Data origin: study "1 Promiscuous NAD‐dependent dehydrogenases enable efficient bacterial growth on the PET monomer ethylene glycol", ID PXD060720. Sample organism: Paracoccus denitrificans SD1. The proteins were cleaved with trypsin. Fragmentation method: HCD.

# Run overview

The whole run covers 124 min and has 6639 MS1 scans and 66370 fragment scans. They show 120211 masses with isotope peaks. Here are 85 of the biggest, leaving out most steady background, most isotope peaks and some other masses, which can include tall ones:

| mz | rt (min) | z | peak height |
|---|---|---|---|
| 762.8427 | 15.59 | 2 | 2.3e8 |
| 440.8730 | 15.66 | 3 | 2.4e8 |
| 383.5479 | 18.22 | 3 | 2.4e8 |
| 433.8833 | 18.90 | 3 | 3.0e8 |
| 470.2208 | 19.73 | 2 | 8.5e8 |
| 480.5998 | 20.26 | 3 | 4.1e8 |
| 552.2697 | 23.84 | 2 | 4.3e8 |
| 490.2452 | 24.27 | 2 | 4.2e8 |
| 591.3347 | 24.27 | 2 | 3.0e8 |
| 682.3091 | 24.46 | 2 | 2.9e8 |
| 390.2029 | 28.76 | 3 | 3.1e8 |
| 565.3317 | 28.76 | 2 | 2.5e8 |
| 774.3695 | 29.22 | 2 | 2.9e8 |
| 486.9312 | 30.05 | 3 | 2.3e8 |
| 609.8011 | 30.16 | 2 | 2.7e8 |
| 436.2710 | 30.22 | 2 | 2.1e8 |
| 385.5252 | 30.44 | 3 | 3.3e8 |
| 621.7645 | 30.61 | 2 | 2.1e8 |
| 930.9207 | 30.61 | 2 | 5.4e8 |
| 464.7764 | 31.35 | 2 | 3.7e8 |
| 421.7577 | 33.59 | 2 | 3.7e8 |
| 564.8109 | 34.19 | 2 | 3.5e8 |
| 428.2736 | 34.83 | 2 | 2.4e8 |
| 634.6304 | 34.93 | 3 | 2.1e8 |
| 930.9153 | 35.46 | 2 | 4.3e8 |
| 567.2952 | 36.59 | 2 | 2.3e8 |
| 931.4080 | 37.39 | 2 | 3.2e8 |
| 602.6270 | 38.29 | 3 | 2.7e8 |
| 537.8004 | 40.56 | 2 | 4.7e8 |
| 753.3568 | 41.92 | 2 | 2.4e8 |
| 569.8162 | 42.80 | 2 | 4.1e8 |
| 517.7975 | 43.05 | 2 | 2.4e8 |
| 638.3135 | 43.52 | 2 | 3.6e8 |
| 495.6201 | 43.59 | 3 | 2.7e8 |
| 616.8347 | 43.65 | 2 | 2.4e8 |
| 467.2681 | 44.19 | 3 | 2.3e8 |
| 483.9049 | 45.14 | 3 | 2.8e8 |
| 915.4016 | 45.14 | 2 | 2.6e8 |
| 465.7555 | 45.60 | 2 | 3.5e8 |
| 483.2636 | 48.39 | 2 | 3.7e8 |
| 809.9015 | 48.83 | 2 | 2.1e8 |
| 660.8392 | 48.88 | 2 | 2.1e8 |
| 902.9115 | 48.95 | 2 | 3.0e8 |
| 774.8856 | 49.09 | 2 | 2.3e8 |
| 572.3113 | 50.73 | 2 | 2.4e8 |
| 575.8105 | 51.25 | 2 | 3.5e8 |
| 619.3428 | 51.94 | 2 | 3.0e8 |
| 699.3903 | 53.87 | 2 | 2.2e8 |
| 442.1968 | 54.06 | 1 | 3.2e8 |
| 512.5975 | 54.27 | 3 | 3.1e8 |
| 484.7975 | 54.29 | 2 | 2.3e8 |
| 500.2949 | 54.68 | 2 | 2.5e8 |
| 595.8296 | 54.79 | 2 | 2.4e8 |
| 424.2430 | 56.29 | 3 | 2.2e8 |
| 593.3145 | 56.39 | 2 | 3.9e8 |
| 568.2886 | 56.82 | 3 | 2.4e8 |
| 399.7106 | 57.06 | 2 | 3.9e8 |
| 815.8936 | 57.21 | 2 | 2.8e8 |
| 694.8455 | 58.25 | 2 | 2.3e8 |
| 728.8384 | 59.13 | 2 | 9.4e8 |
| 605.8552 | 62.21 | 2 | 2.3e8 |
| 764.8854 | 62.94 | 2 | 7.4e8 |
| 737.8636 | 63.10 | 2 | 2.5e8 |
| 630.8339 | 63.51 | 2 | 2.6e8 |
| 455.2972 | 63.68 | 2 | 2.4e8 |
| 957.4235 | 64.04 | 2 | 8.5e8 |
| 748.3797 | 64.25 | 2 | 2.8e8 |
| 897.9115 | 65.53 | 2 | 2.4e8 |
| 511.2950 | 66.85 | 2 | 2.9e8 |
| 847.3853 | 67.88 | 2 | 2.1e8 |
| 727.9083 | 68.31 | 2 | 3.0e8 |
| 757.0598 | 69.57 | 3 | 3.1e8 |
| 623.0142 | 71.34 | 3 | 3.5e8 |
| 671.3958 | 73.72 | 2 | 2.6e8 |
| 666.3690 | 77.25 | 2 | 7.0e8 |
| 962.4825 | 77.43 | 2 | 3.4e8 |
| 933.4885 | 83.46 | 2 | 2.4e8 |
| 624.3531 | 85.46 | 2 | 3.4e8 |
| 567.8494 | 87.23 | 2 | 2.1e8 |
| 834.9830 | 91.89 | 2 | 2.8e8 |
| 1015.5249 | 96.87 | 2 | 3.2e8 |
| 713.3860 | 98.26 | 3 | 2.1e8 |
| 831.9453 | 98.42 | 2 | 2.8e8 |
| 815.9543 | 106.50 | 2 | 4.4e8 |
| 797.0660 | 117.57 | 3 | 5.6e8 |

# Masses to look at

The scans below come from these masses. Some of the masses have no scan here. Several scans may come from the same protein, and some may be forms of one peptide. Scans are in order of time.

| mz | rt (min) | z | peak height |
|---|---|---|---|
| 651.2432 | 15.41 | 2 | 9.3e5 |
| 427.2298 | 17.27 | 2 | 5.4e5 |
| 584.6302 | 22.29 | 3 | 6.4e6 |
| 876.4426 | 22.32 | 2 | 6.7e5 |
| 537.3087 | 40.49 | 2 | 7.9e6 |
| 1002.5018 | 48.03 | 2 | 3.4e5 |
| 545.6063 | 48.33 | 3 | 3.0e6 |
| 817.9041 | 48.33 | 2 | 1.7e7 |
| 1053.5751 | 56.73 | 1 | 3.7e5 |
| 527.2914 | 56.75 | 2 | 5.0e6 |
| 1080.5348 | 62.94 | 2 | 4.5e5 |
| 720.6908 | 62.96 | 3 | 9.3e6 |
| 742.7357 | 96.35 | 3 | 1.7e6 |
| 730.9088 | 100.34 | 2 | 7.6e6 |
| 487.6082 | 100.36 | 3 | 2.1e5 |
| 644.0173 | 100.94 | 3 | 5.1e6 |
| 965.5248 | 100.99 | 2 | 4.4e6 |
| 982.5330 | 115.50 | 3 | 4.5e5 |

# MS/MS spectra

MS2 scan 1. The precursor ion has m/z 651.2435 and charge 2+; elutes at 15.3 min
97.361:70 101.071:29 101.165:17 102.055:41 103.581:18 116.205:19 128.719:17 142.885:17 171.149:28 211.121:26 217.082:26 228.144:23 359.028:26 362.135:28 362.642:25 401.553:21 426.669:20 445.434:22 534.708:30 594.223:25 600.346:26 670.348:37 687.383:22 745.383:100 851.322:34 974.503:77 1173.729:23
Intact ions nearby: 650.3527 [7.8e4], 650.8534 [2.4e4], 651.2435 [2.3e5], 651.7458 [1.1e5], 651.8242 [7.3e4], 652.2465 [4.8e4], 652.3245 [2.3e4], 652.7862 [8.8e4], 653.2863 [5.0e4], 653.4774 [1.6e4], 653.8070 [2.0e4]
Ions assigned: -
Interpretation: no reliable match

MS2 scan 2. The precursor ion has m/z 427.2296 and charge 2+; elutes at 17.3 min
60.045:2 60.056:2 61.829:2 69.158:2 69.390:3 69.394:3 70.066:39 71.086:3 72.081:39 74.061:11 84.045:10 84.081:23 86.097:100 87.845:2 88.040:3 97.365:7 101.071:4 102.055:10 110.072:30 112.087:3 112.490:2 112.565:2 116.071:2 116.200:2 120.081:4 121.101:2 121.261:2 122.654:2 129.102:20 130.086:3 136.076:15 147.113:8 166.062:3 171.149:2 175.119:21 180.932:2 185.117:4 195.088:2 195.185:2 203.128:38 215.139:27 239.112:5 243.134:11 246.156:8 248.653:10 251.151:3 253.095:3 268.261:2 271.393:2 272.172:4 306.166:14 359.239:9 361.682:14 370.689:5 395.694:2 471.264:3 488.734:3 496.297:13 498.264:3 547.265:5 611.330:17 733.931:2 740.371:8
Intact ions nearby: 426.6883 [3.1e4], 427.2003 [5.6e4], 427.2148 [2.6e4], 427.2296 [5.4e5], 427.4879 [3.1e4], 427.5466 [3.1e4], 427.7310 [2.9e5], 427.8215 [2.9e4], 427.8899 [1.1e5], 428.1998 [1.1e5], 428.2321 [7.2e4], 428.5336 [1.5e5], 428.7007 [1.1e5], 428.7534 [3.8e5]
Ions assigned: 175.119 [y1]; 246.156 [y2]; 359.239 [y3]; 496.297 [y4]; 248.653 [y4++]; 611.330 [y5]; 306.166 [y5++]; 740.371 [y6]; 370.689 [y6++]; 243.134 [b2]; 361.682 [y6-H2O++]; 239.112 [b4-H2O++]; 215.139 [a2]; 251.151 [int. HI]; 253.095 [int. DH]; 84.045 [Imm-E-H2O]; 86.097 [Imm-L/I]; 88.040 [Imm-D]; 102.055 [Imm-E]; 110.072 [Imm-H]; 112.087 [Imm-R-NH3]
Interpretation: LEDHIAR
Reliability: 0.99

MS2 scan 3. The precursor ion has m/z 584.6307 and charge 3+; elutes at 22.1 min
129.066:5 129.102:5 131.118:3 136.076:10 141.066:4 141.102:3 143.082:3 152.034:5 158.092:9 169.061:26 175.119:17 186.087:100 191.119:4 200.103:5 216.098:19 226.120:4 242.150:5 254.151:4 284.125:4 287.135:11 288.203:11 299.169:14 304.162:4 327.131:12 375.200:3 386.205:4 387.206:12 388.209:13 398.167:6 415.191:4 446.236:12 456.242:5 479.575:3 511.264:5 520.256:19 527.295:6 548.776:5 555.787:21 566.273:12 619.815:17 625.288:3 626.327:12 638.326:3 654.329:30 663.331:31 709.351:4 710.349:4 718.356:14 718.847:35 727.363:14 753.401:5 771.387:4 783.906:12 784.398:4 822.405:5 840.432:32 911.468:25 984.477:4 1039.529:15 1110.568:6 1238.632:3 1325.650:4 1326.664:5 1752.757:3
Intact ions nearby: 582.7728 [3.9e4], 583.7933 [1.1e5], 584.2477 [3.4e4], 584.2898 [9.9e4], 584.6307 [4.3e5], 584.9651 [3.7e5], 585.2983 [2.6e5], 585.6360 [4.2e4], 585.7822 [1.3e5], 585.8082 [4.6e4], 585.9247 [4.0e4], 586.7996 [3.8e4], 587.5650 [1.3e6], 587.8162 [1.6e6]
Ions assigned: 175.119 [y1]; 304.162 [y2]; 375.200 [y3]; 446.236 [y4]; 654.329 [y6]; 753.401 [y7]; 840.432 [y8]; 911.468 [y9]; 456.242 [y9++]; 1039.529 [y10]; 1110.568 [y11]; 555.787 [y11++]; 1238.632 [y13]; 619.815 [y13++]; 1325.650 [y14]; 663.331 [y14++]; 727.363 [y15++]; 783.906 [y16++]; 186.087 [b2]; 299.169 [b3]; 287.135 [y2-NH3]; 566.273 [y5-NH3]; 511.264 [y10-H2O++]; 718.356 [y15-H2O++]; 718.847 [y15-NH3++]; 169.061 [b2-NH3]; 625.288 [b7-NH3]; 158.092 [a2]; 129.066 [int. GA]; 143.082 [int. AA]; 200.103 [int. AQ]; 216.098 [int. QS]; 242.150 [int. QI]; 386.205 [int. IQSG]; 1326.664 [y14 iso1]
Interpretation: GQIQSGAAQASVAHAAER
Reliability: 0.99

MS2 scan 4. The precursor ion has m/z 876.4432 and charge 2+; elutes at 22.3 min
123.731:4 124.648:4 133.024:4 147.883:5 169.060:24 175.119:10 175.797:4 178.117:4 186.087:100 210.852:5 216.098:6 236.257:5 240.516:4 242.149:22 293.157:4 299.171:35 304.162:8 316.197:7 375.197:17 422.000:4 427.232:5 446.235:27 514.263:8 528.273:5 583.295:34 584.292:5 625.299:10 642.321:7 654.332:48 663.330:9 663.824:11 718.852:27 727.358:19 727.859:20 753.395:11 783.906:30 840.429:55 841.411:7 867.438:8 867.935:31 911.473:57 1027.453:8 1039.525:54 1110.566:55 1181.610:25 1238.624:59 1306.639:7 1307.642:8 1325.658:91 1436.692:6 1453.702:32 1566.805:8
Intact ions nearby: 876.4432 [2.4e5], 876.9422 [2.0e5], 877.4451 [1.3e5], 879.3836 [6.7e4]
The same neutral mass as scan 3, at another charge and at about the same time. Shared peaks include that scan's y9, y10, y11, y13, y14, y14++, y15++ and y16++.
Ions assigned: 175.119 [y1]; 304.162 [y2]; 375.197 [y3]; 446.235 [y4]; 583.295 [y5]; 654.332 [y6]; 753.395 [y7]; 840.429 [y8]; 911.473 [y9]; 1039.525 [y10]; 1110.566 [y11]; 1181.610 [y12]; 1238.624 [y13]; 1325.658 [y14]; 663.330 [y14++]; 1453.702 [y15]; 727.358 [y15++]; 1566.805 [y16]; 783.906 [y16++]; 186.087 [b2]; 299.171 [b3]; 427.232 [b4]; 514.263 [b5]; 642.321 [b7]; 841.411 [b9]; 1306.639 [b14]; 1307.642 [y14-H2O]; 1436.692 [y15-NH3]; 718.852 [y15-NH3++]; 169.060 [b2-NH3]; 625.299 [b7-NH3]; 867.438 [prec-H2O++]; 867.935 [prec-NH3++]; 216.098 [int. QS]; 242.149 [int. QI]; 727.859 [y15++ iso1]
Interpretation: GQIQSGAAQASVAHAAER
Reliability: 0.99

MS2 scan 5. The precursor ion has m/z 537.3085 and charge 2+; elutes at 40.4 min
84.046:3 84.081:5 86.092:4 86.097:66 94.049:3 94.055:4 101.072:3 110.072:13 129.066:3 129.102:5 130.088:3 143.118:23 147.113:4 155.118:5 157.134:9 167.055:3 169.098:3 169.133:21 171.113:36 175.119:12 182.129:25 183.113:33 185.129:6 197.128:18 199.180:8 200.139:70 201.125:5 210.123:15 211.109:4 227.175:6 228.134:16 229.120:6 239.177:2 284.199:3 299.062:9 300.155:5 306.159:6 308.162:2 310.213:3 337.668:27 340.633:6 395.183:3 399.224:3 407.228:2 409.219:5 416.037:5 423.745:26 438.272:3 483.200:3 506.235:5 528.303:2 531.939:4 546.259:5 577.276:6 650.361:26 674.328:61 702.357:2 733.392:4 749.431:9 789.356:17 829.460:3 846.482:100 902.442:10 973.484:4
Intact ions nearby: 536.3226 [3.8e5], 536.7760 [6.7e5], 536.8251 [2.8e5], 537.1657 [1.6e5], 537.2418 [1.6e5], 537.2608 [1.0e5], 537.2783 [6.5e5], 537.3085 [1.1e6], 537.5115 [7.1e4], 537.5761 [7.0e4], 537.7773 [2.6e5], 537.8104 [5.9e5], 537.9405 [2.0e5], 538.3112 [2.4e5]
Ions assigned: 175.119 [y1]; 409.219 [y3]; 650.361 [y5]; 749.431 [y6]; 846.482 [y7]; 423.745 [y7++]; 228.134 [b2]; 829.460 [y7-NH3]; 210.123 [b2-H2O]; 211.109 [b2-NH3]; 308.162 [b3-NH3]; 407.228 [b4-NH3]; 101.072 [a1]; 200.139 [a2]; 528.303 [prec-H2O++]; 169.133 [int. VP-CO]; 197.128 [int. VP]; 310.213 [int. PVI]; 438.272 [int. PVIQ]; 86.097 [Imm-L/I]
Interpretation: QVPVIQAYR
Reliability: 0.99
Likely also present: VAIDPAAEMR [z=2] - 171.113 [b2]; 284.199 [b3]; 306.159 [y2]; 399.224 [b4]; 506.235 [y4]; 577.276 [y5]; 674.328 [y6]; 789.356 [y7]; 902.442 [y8]

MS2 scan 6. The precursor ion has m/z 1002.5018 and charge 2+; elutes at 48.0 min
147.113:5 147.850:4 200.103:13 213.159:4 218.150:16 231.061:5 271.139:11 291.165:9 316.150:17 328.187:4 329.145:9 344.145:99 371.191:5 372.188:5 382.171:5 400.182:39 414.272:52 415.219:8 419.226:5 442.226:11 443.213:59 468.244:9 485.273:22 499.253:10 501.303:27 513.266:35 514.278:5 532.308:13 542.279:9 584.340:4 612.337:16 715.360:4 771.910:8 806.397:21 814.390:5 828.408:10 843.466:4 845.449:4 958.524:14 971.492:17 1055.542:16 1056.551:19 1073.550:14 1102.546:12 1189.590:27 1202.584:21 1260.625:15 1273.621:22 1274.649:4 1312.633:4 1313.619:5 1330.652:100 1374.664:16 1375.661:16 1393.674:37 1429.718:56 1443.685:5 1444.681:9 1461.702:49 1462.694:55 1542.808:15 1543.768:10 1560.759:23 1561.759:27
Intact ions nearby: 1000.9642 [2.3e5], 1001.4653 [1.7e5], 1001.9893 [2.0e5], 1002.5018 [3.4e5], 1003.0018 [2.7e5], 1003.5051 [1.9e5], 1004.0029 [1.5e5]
Ions assigned: -
Interpretation: unidentified

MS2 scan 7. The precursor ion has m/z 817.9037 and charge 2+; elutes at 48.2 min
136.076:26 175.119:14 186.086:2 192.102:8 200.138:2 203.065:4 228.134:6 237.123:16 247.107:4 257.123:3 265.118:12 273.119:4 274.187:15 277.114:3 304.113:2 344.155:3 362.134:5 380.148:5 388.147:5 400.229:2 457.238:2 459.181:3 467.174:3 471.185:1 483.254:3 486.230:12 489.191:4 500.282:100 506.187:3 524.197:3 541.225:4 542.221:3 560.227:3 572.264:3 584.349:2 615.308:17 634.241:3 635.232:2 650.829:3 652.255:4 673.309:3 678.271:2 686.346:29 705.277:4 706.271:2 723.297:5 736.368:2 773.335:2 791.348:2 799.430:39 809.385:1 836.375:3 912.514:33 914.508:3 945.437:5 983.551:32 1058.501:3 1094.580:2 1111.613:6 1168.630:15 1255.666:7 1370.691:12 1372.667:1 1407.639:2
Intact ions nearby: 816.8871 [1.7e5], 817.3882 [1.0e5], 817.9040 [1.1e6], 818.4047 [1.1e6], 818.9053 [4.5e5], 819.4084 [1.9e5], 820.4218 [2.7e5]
Ions assigned: 175.119 [y1]; 274.187 [y2]; 500.282 [y4]; 615.308 [y5]; 686.346 [y6]; 799.430 [y7]; 912.514 [y8]; 983.551 [y9]; 1111.613 [y10]; 1168.630 [y11]; 1255.666 [y12]; 1370.691 [y13]; 736.368 [y14++]; 265.118 [b2]; 380.148 [b3]; 467.174 [b4]; 524.197 [b5]; 652.255 [b6]; 723.297 [b7]; 836.375 [b8]; 483.254 [y4-NH3]; 1094.580 [y10-NH3]; 247.107 [b2-H2O]; 362.134 [b3-H2O]; 506.187 [b5-H2O]; 634.241 [b6-H2O]; 635.232 [b6-NH3]; 705.277 [b7-H2O]; 706.271 [b7-NH3]; 237.123 [a2]; 809.385 [prec-NH3++]; 186.086 [int. GQ]; 203.065 [int. DS]; 257.123 [int. GQA]; 273.119 [int. SGQ]; 304.113 [int. TDS]; 344.155 [int. SGQA]; 388.147 [int. DSGQ]; 136.076 [Imm-Y]
Interpretation: YTDSGQALLADPEVR
Reliability: 0.99

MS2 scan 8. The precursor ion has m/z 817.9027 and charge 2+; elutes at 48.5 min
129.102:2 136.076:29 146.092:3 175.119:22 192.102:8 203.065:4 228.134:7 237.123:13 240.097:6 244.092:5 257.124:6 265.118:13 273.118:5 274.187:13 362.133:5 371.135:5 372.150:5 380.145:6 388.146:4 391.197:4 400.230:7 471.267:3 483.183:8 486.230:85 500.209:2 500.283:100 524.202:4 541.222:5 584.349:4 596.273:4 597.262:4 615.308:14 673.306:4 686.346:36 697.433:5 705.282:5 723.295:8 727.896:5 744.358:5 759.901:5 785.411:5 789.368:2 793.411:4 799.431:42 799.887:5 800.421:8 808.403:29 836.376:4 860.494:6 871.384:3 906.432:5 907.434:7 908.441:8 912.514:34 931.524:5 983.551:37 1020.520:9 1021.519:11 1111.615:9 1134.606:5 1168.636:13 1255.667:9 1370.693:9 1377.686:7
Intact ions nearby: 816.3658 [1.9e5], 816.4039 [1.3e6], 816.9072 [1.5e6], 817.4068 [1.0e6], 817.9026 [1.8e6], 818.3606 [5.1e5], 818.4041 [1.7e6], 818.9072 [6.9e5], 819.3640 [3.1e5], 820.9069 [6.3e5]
Same precursor as scan 7 and at about the same time. Shared peaks include that scan's y6, y7, y8, y9, y10, y11, y12 and y13.
Ions assigned: 175.119 [y1]; 274.187 [y2]; 500.283 [y4]; 615.308 [y5]; 686.346 [y6]; 799.431 [y7]; 912.514 [y8]; 983.551 [y9]; 1111.615 [y10]; 1168.636 [y11]; 1255.667 [y12]; 1370.693 [y13]; 265.118 [b2]; 380.145 [b3]; 524.202 [b5]; 723.295 [b7]; 836.376 [b8]; 362.133 [b3-H2O]; 705.282 [b7-H2O]; 237.123 [a2]; 203.065 [int. DS]; 257.124 [int. GQA]; 273.118 [int. SGQ]; 388.146 [int. DSGQ]; 136.076 [Imm-Y]
Interpretation: YTDSGQALLADPEVR
Reliability: 0.99

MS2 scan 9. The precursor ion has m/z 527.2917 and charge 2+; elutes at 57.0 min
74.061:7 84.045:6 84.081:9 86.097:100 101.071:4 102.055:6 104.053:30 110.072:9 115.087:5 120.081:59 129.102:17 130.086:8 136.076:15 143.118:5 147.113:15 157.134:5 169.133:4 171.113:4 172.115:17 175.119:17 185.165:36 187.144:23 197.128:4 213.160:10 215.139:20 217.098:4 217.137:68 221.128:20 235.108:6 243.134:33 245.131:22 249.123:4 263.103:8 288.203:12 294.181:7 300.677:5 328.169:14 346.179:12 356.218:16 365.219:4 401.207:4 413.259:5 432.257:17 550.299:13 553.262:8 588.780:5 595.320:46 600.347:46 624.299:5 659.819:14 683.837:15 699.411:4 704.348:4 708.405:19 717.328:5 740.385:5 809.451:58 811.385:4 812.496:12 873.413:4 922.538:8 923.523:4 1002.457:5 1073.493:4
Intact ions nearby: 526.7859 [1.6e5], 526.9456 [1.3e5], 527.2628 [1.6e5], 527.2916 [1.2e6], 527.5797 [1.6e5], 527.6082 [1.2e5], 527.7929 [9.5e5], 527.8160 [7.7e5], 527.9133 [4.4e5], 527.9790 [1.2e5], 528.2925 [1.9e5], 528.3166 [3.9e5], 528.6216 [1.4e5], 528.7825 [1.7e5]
Ions assigned: 175.119 [y1]; 432.257 [y4]; 595.320 [y5]; 708.405 [y6]; 809.451 [y7]; 922.538 [y8]; 245.131 [b2]; 346.179 [b3]; 328.169 [b3-H2O]; 217.137 [a2]; 187.144 [int. LT-CO]; 197.128 [int. LT-H2O]; 215.139 [int. LT]; 74.061 [Imm-T]; 86.097 [Imm-L/I]; 104.053 [Imm-M]; 136.076 [Imm-Y]
Interpretation: MLTIYGVTR
Reliability: 0.99

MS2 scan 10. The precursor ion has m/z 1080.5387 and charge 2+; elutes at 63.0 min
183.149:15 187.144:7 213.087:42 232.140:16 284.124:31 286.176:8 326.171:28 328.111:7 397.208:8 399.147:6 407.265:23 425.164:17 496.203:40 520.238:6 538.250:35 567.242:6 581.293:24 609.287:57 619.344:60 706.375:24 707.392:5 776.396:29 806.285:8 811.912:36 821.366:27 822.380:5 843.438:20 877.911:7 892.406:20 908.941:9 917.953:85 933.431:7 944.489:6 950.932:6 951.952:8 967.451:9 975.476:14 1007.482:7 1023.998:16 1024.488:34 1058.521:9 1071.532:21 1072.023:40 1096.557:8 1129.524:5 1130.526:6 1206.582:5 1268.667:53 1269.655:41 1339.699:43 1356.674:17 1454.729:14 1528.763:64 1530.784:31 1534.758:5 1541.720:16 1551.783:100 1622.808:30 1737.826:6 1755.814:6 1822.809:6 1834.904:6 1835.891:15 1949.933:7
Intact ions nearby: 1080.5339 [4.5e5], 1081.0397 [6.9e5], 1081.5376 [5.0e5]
Ions assigned: 407.265 [y3]; 619.344 [y5]; 706.375 [y6]; 843.438 [y7]; 944.489 [y8]; 1058.521 [y9]; 1268.667 [y11]; 1339.699 [y12]; 1454.729 [y13]; 1551.783 [y14]; 776.396 [y14++]; 1622.808 [y15]; 811.912 [y15++]; 1737.826 [y16]; 1834.904 [y17]; 917.953 [y17++]; 1949.933 [y18]; 975.476 [y18++]; 1023.998 [y19++]; 326.171 [b3]; 538.250 [b5]; 609.287 [b6]; 821.366 [b8]; 892.406 [b9]; 1541.720 [b15]; 950.932 [b18++]; 1007.482 [b19++]; 1534.758 [y14-NH3]; 908.941 [y17-H2O++]; 520.238 [b5-H2O]; 183.149 [a2]; 581.293 [a6]; 1071.532 [prec-H2O++]; 1072.023 [prec-NH3++]; 213.087 [int. PD]; 284.124 [int. PDA]; 328.111 [int. DPD]; 397.208 [int. DAPL]; 425.164 [int. PDPD]; 496.203 [int. PDPDA]; 567.242 [int. PDAPDA]
Interpretation: LPDPDAPDAPLNTHSPDFLK
Reliability: 0.99

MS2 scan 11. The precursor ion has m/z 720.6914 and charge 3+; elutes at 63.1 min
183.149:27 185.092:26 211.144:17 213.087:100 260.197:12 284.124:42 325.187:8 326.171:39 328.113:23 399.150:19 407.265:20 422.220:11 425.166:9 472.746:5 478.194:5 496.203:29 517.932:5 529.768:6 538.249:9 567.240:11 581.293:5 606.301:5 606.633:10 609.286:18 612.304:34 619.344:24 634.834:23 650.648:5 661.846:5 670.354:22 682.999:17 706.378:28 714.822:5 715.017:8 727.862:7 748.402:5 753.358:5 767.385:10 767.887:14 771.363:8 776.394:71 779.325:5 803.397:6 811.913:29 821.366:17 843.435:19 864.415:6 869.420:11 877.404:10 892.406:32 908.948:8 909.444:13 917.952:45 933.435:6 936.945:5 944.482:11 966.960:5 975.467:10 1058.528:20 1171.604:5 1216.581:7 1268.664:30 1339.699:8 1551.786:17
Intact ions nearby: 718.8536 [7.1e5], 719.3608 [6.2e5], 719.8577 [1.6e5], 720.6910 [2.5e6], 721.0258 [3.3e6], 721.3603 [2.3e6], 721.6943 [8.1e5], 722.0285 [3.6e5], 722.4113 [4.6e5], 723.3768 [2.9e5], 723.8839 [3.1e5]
Same neutral mass as scan 10, in a different charge state and at about the same time. Shared peaks include that scan's y9, y11, y12, y14, y14++, y15++, y17++ and y18++.
Ions assigned: 260.197 [y2]; 407.265 [y3]; 619.344 [y5]; 706.378 [y6]; 843.435 [y7]; 422.220 [y7++]; 944.482 [y8]; 472.746 [y8++]; 1058.528 [y9]; 529.768 [y9++]; 1171.604 [y10]; 1268.664 [y11]; 634.834 [y11++]; 1339.699 [y12]; 670.354 [y12++]; 1551.786 [y14]; 776.394 [y14++]; 811.913 [y15++]; 869.420 [y16++]; 917.952 [y17++]; 612.304 [y17+++]; 975.467 [y18++]; 650.648 [y18+++]; 682.999 [y19+++]; 211.144 [b2]; 326.171 [b3]; 538.249 [b5]; 609.286 [b6]; 821.366 [b8]; 892.406 [b9]; 1216.581 [b12]; 771.363 [b15++]; 877.404 [b17++]; 661.846 [y12-NH3++]; 767.385 [y14-H2O++]; 767.887 [y14-NH3++]; 803.397 [y15-NH3++]; 908.948 [y17-H2O++]; 909.444 [y17-NH3++]; 966.960 [y18-NH3++]; 183.149 [a2]; 581.293 [a6]; 864.415 [a9]; 715.017 [prec-NH3+++]; 185.092 [int. SP]; 213.087 [int. PD]; 284.124 [int. PDA]; 325.187 [int. PLN]; 328.113 [int. DPD]; 399.150 [int. DPDA]; 425.166 [int. PDPD]; 496.203 [int. PDPDA]; 567.240 [int. PDAPDA]
Interpretation: LPDPDAPDAPLNTHSPDFLK
Reliability: 0.98

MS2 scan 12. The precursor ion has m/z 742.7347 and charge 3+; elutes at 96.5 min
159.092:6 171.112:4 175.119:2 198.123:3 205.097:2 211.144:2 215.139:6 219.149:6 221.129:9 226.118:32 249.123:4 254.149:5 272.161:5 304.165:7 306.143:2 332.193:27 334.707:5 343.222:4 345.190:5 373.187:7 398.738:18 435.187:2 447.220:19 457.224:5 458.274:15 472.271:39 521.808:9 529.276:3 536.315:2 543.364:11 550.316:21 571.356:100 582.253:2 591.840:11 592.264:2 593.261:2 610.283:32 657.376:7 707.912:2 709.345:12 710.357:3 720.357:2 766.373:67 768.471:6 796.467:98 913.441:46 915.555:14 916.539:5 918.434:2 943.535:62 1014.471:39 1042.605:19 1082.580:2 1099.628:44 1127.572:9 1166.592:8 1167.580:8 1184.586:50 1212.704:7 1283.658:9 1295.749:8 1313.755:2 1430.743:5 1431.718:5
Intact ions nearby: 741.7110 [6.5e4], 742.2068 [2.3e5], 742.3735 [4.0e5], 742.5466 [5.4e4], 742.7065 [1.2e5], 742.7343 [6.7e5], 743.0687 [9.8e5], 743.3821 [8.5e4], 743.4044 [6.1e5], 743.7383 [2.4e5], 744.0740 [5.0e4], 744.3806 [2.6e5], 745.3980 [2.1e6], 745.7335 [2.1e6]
Ions assigned: -
Interpretation: unidentified

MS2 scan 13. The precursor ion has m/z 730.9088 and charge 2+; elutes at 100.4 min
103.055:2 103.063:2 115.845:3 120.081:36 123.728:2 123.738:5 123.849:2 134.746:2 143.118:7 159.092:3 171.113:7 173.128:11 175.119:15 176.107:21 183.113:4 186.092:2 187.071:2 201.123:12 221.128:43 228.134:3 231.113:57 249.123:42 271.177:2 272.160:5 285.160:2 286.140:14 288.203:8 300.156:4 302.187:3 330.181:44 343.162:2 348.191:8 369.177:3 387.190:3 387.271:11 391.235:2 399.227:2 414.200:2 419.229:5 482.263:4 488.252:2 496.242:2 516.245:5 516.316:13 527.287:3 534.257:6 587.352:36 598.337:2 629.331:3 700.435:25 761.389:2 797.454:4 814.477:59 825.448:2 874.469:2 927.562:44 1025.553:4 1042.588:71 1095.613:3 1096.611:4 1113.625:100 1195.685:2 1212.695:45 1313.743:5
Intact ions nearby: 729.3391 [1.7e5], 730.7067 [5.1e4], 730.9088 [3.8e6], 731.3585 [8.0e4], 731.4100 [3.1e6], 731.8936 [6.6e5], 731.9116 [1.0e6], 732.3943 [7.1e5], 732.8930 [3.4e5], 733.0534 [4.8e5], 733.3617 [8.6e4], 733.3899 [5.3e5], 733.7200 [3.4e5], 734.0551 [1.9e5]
Ions assigned: 175.119 [y1]; 288.203 [y2]; 387.271 [y3]; 516.316 [y4]; 587.352 [y5]; 700.435 [y6]; 814.477 [y7]; 927.562 [y8]; 1042.588 [y9]; 1113.625 [y10]; 1212.695 [y11]; 1313.743 [y12]; 249.123 [b2]; 348.191 [b3]; 419.229 [b4]; 534.257 [b5]; 761.389 [b7]; 874.469 [b8]; 271.177 [y2-NH3]; 797.454 [y7-NH3]; 399.227 [y7-NH3++]; 1025.553 [y9-NH3]; 1095.613 [y10-H2O]; 598.337 [y11-NH3++]; 231.113 [b2-H2O]; 330.181 [b3-H2O]; 516.245 [b5-H2O]; 629.331 [b6-H2O]; 221.128 [a2]; 391.235 [a4]; 143.118 [int. VA-CO]; 171.113 [int. VA]; 173.128 [int. TV-CO]; 183.113 [int. TV-H2O]; 187.071 [int. AD]; 201.123 [int. TV]; 228.134 [int. LN]; 272.160 [int. TVA]; 286.140 [int. VAD]; 300.156 [int. ADL]; 343.162 [int. DLN]; 387.190 [int. TVAD]; 414.200 [int. ADLN]; 120.081 [Imm-F]; 1096.611 [y10-H2O iso1]
Interpretation: FTVADLNLAEVLR
Reliability: 0.99

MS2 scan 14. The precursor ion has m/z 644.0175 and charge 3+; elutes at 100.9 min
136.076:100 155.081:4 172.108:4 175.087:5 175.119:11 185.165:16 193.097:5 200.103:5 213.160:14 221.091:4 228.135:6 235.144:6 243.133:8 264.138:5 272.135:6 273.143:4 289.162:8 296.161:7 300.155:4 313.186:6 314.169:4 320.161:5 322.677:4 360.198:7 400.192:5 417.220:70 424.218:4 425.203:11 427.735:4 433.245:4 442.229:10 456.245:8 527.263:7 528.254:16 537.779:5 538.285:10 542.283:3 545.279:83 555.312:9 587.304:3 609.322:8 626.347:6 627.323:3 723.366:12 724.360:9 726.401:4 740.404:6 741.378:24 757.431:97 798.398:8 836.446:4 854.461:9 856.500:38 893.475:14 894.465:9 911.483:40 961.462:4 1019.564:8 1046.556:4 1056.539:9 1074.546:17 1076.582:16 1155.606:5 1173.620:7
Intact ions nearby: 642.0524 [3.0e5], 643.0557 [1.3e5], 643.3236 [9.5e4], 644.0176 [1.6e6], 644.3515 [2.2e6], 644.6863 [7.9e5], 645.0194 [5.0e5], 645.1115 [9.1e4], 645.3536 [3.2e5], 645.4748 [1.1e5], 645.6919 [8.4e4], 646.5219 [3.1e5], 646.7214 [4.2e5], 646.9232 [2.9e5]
Ions assigned: 175.119 [y1]; 289.162 [y2]; 360.198 [y3]; 417.220 [y4]; 545.279 [y5]; 273.143 [y5++]; 322.677 [y6++]; 757.431 [y7]; 856.500 [y8]; 1019.564 [y9]; 1076.582 [y10]; 200.103 [b2]; 313.186 [b3]; 442.229 [b4]; 555.312 [b5]; 626.347 [b6]; 741.378 [b7]; 854.461 [b8]; 911.483 [b9]; 1074.546 [b10]; 1173.620 [b11]; 272.135 [y2-NH3]; 400.192 [y4-NH3]; 528.254 [y5-NH3]; 627.323 [y6-NH3]; 740.404 [y7-NH3]; 296.161 [b3-NH3]; 424.218 [b4-H2O]; 425.203 [b4-NH3]; 538.285 [b5-NH3]; 609.322 [b6-NH3]; 723.366 [b7-H2O]; 836.446 [b8-H2O]; 893.475 [b9-H2O]; 1056.539 [b10-H2O]; 1155.606 [b11-H2O]; 172.108 [a2]; 1046.556 [a10]; 185.165 [int. VL-CO]; 193.097 [int. GY-CO]; 213.160 [int. VL]; 221.091 [int. GY]; 228.135 [int. VQ]; 243.133 [int. LE]; 300.155 [int. IAD]; 314.169 [int. ALE]; 320.161 [int. GYV]; 433.245 [int. IGYV]; 136.076 [Imm-Y]
Interpretation: QALEIADIGYVLVQGANR
Reliability: 0.99

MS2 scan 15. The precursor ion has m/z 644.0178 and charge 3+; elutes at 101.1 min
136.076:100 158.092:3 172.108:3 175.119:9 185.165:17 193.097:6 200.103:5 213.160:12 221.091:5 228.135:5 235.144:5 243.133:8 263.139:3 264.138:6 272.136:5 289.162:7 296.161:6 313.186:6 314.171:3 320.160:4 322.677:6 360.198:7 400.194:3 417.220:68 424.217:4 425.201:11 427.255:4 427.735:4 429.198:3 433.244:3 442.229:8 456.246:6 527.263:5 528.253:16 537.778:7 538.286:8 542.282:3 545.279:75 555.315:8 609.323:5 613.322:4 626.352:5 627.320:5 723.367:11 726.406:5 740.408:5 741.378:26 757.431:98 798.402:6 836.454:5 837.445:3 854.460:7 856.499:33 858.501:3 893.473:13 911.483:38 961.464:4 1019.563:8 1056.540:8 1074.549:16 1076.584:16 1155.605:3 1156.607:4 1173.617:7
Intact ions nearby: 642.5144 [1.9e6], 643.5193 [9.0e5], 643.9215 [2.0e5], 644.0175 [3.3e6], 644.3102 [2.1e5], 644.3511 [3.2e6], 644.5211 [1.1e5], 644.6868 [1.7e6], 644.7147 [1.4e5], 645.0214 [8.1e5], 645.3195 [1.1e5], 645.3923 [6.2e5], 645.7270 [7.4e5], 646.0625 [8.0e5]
Same precursor as scan 14 and at about the same time. Recurring here: scan 14's y3, y4, y5, y6++, y7, y8, y9 and y10.
Ions assigned: 175.119 [y1]; 289.162 [y2]; 360.198 [y3]; 417.220 [y4]; 545.279 [y5]; 322.677 [y6++]; 757.431 [y7]; 856.499 [y8]; 1019.563 [y9]; 1076.584 [y10]; 200.103 [b2]; 313.186 [b3]; 442.229 [b4]; 555.315 [b5]; 626.352 [b6]; 741.378 [b7]; 854.460 [b8]; 911.483 [b9]; 1074.549 [b10]; 1173.617 [b11]; 158.092 [y1-NH3]; 272.136 [y2-NH3]; 400.194 [y4-NH3]; 528.253 [y5-NH3]; 627.320 [y6-NH3]; 740.408 [y7-NH3]; 296.161 [b3-NH3]; 424.217 [b4-H2O]; 425.201 [b4-NH3]; 538.286 [b5-NH3]; 609.323 [b6-NH3]; 723.367 [b7-H2O]; 836.454 [b8-H2O]; 893.473 [b9-H2O]; 1056.540 [b10-H2O]; 1155.605 [b11-H2O]; 172.108 [a2]; 185.165 [int. VL-CO]; 193.097 [int. GY-CO]; 213.160 [int. VL]; 221.091 [int. GY]; 228.135 [int. VQ]; 235.144 [int. YV-CO]; 243.133 [int. LE]; 263.139 [int. YV]; 314.171 [int. ALE]; 320.160 [int. GYV]; 427.255 [int. ALEI]; 429.198 [int. EIAD]; 433.244 [int. IGYV]; 136.076 [Imm-Y]; 1156.607 [b11-H2O iso1]
Interpretation: QALEIADIGYVLVQGANR
Reliability: 0.99

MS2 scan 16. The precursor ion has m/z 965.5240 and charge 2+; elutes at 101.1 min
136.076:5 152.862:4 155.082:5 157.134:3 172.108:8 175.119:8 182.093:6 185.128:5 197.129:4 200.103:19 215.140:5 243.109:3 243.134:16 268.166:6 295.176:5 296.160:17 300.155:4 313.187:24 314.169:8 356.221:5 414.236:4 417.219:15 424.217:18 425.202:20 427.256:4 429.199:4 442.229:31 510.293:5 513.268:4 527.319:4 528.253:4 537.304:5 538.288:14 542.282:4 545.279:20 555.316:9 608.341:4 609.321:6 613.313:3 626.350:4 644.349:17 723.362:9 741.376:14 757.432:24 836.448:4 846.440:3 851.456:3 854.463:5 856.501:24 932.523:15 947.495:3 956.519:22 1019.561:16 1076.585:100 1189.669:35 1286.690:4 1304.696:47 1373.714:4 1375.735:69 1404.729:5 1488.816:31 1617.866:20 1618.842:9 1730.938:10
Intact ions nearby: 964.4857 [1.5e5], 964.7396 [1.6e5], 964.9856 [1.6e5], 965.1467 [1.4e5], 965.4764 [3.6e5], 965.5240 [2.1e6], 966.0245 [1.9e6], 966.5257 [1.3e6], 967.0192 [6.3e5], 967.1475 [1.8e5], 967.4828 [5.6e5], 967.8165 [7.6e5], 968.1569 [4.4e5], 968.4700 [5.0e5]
Same neutral mass as scan 15, in a different charge state and at about the same time. Shared peaks include scan 15's b8, y1, y4, y5, y7, y8, y9 and y10.
Ions assigned: 175.119 [y1]; 417.219 [y4]; 545.279 [y5]; 644.349 [y6]; 757.432 [y7]; 856.501 [y8]; 1019.561 [y9]; 1076.585 [y10]; 1189.669 [y11]; 1304.696 [y12]; 1375.735 [y13]; 1488.816 [y14]; 1617.866 [y15]; 1730.938 [y16]; 200.103 [b2]; 313.187 [b3]; 442.229 [b4]; 555.316 [b5]; 626.350 [b6]; 741.376 [b7]; 854.463 [b8]; 1286.690 [b12]; 528.253 [y5-NH3]; 182.093 [b2-H2O]; 295.176 [b3-H2O]; 296.160 [b3-NH3]; 424.217 [b4-H2O]; 425.202 [b4-NH3]; 537.304 [b5-H2O]; 538.288 [b5-NH3]; 608.341 [b6-H2O]; 609.321 [b6-NH3]; 723.362 [b7-H2O]; 836.448 [b8-H2O]; 172.108 [a2]; 414.236 [a4]; 527.319 [a5]; 956.519 [prec-H2O++]; 157.134 [int. AL-CO]; 185.128 [int. AL]; 215.140 [int. LE-CO]; 243.109 [int. GAN]; 243.134 [int. LE]; 300.155 [int. IAD]; 314.169 [int. ALE]; 427.256 [int. ALEI]; 429.199 [int. EIAD]; 136.076 [Imm-Y]
Interpretation: QALEIADIGYVLVQGANR
Reliability: 0.99

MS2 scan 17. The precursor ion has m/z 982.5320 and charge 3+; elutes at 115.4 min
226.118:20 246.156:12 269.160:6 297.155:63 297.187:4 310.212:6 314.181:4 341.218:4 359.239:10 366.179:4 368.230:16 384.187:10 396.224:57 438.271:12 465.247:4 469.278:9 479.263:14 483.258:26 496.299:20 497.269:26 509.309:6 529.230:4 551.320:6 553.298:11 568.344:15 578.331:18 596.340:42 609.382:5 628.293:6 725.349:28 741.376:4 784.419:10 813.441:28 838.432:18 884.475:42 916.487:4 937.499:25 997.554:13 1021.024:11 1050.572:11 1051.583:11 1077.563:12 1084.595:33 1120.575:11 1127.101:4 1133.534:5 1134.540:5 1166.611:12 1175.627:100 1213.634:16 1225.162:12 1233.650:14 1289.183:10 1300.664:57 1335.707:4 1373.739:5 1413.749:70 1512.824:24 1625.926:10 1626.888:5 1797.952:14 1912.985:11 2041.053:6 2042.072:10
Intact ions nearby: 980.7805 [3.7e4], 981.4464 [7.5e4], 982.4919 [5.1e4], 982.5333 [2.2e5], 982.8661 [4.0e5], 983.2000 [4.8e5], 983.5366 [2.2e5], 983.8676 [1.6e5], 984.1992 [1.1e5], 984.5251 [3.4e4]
Ions assigned: 246.156 [y2]; 359.239 [y3]; 496.299 [y4]; 609.382 [y5]; 813.441 [y7]; 884.475 [y8]; 997.554 [y9]; 1084.595 [y10]; 1213.634 [y11]; 1300.664 [y12]; 1413.749 [y13]; 1512.824 [y14]; 1797.952 [y17]; 1912.985 [y18]; 2041.053 [y19]; 1021.024 [y19++]; 1077.563 [y20++]; 1127.101 [y21++]; 1175.627 [y22++]; 1225.162 [y23++]; 1289.183 [y25++]; 497.269 [b6]; 596.340 [b7]; 1166.611 [y22-H2O++]; 479.263 [b6-H2O]; 578.331 [b7-H2O]; 469.278 [a6]; 568.344 [a7]; 226.118 [int. PAG]; 297.155 [int. PAGA]; 310.212 [int. PVI]; 341.218 [int. VIQ]; 396.224 [int. PAGAV]; 438.271 [int. PVIQ]; 553.298 [int. PVIQD]; 2042.072 [y19 iso1]
Interpretation: LSPAGAVPVIQDGDLVLSESLACTLHLAR
Reliability: 0.90

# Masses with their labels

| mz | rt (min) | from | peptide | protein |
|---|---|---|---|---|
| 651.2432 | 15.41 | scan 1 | unassigned | - |
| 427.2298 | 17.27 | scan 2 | LEDHIAR | Glutathione S-transferase, C-terminal domain (A1B337) |
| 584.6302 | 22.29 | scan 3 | GQIQSGAAQASVAHAAER | Glutathione S-transferase, C-terminal domain (A1B337) |
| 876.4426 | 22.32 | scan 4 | GQIQSGAAQASVAHAAER | Glutathione S-transferase, C-terminal domain (A1B337) |
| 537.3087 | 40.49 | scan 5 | QVPVIQAYR | Glutathione S-transferase, C-terminal domain (A1B337) |
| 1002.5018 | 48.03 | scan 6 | unassigned | - |
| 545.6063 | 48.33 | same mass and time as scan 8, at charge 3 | YTDSGQALLADPEVR | Amino acid/amide ABC transporter ATP-binding protein 2, HAAT family (A1B902) |
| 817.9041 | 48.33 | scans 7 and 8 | YTDSGQALLADPEVR | Amino acid/amide ABC transporter ATP-binding protein 2, HAAT family (A1B902) |
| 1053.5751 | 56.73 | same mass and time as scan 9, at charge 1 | MLTIYGVTR | Glutathione S-transferase, C-terminal domain (A1B337) |
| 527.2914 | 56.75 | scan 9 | MLTIYGVTR | Glutathione S-transferase, C-terminal domain (A1B337) |
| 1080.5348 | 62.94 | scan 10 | LPDPDAPDAPLNTHSPDFLK | Glutathione S-transferase, C-terminal domain (A1B337) |
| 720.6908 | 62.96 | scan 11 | LPDPDAPDAPLNTHSPDFLK | Glutathione S-transferase, C-terminal domain (A1B337) |
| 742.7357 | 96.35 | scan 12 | unassigned | - |
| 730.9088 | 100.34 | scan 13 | FTVADLNLAEVLR | Glutathione S-transferase, C-terminal domain (A1B337) |
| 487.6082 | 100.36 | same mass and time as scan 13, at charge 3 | FTVADLNLAEVLR | Glutathione S-transferase, C-terminal domain (A1B337) |
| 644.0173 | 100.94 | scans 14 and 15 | QALEIADIGYVLVQGANR | Amino acid/amide ABC transporter ATP-binding protein 2, HAAT family (A1B902) |
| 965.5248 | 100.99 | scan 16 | QALEIADIGYVLVQGANR | Amino acid/amide ABC transporter ATP-binding protein 2, HAAT family (A1B902) |
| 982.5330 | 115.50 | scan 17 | LSPAGAVPVIQDGDLVLSESLACTLHLAR | Glutathione S-transferase, C-terminal domain (A1B337) |

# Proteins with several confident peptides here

- Scans 2, 3, 4, 5, 9, 10, 11, 13 and 17: 7 peptides of Glutathione S-transferase, C-terminal domain (Pden_1834, A1B337). These scans cover residues 1-9, 28-85, 127-144, 152-158 and 167-179 of its 219 residues.
- Scans 7, 8, 14, 15 and 16: 2 peptides of Amino acid/amide ABC transporter ATP-binding protein 2, HAAT family (Pden_3930, A1B902). These scans cover residues 198-230 of its 236 residues.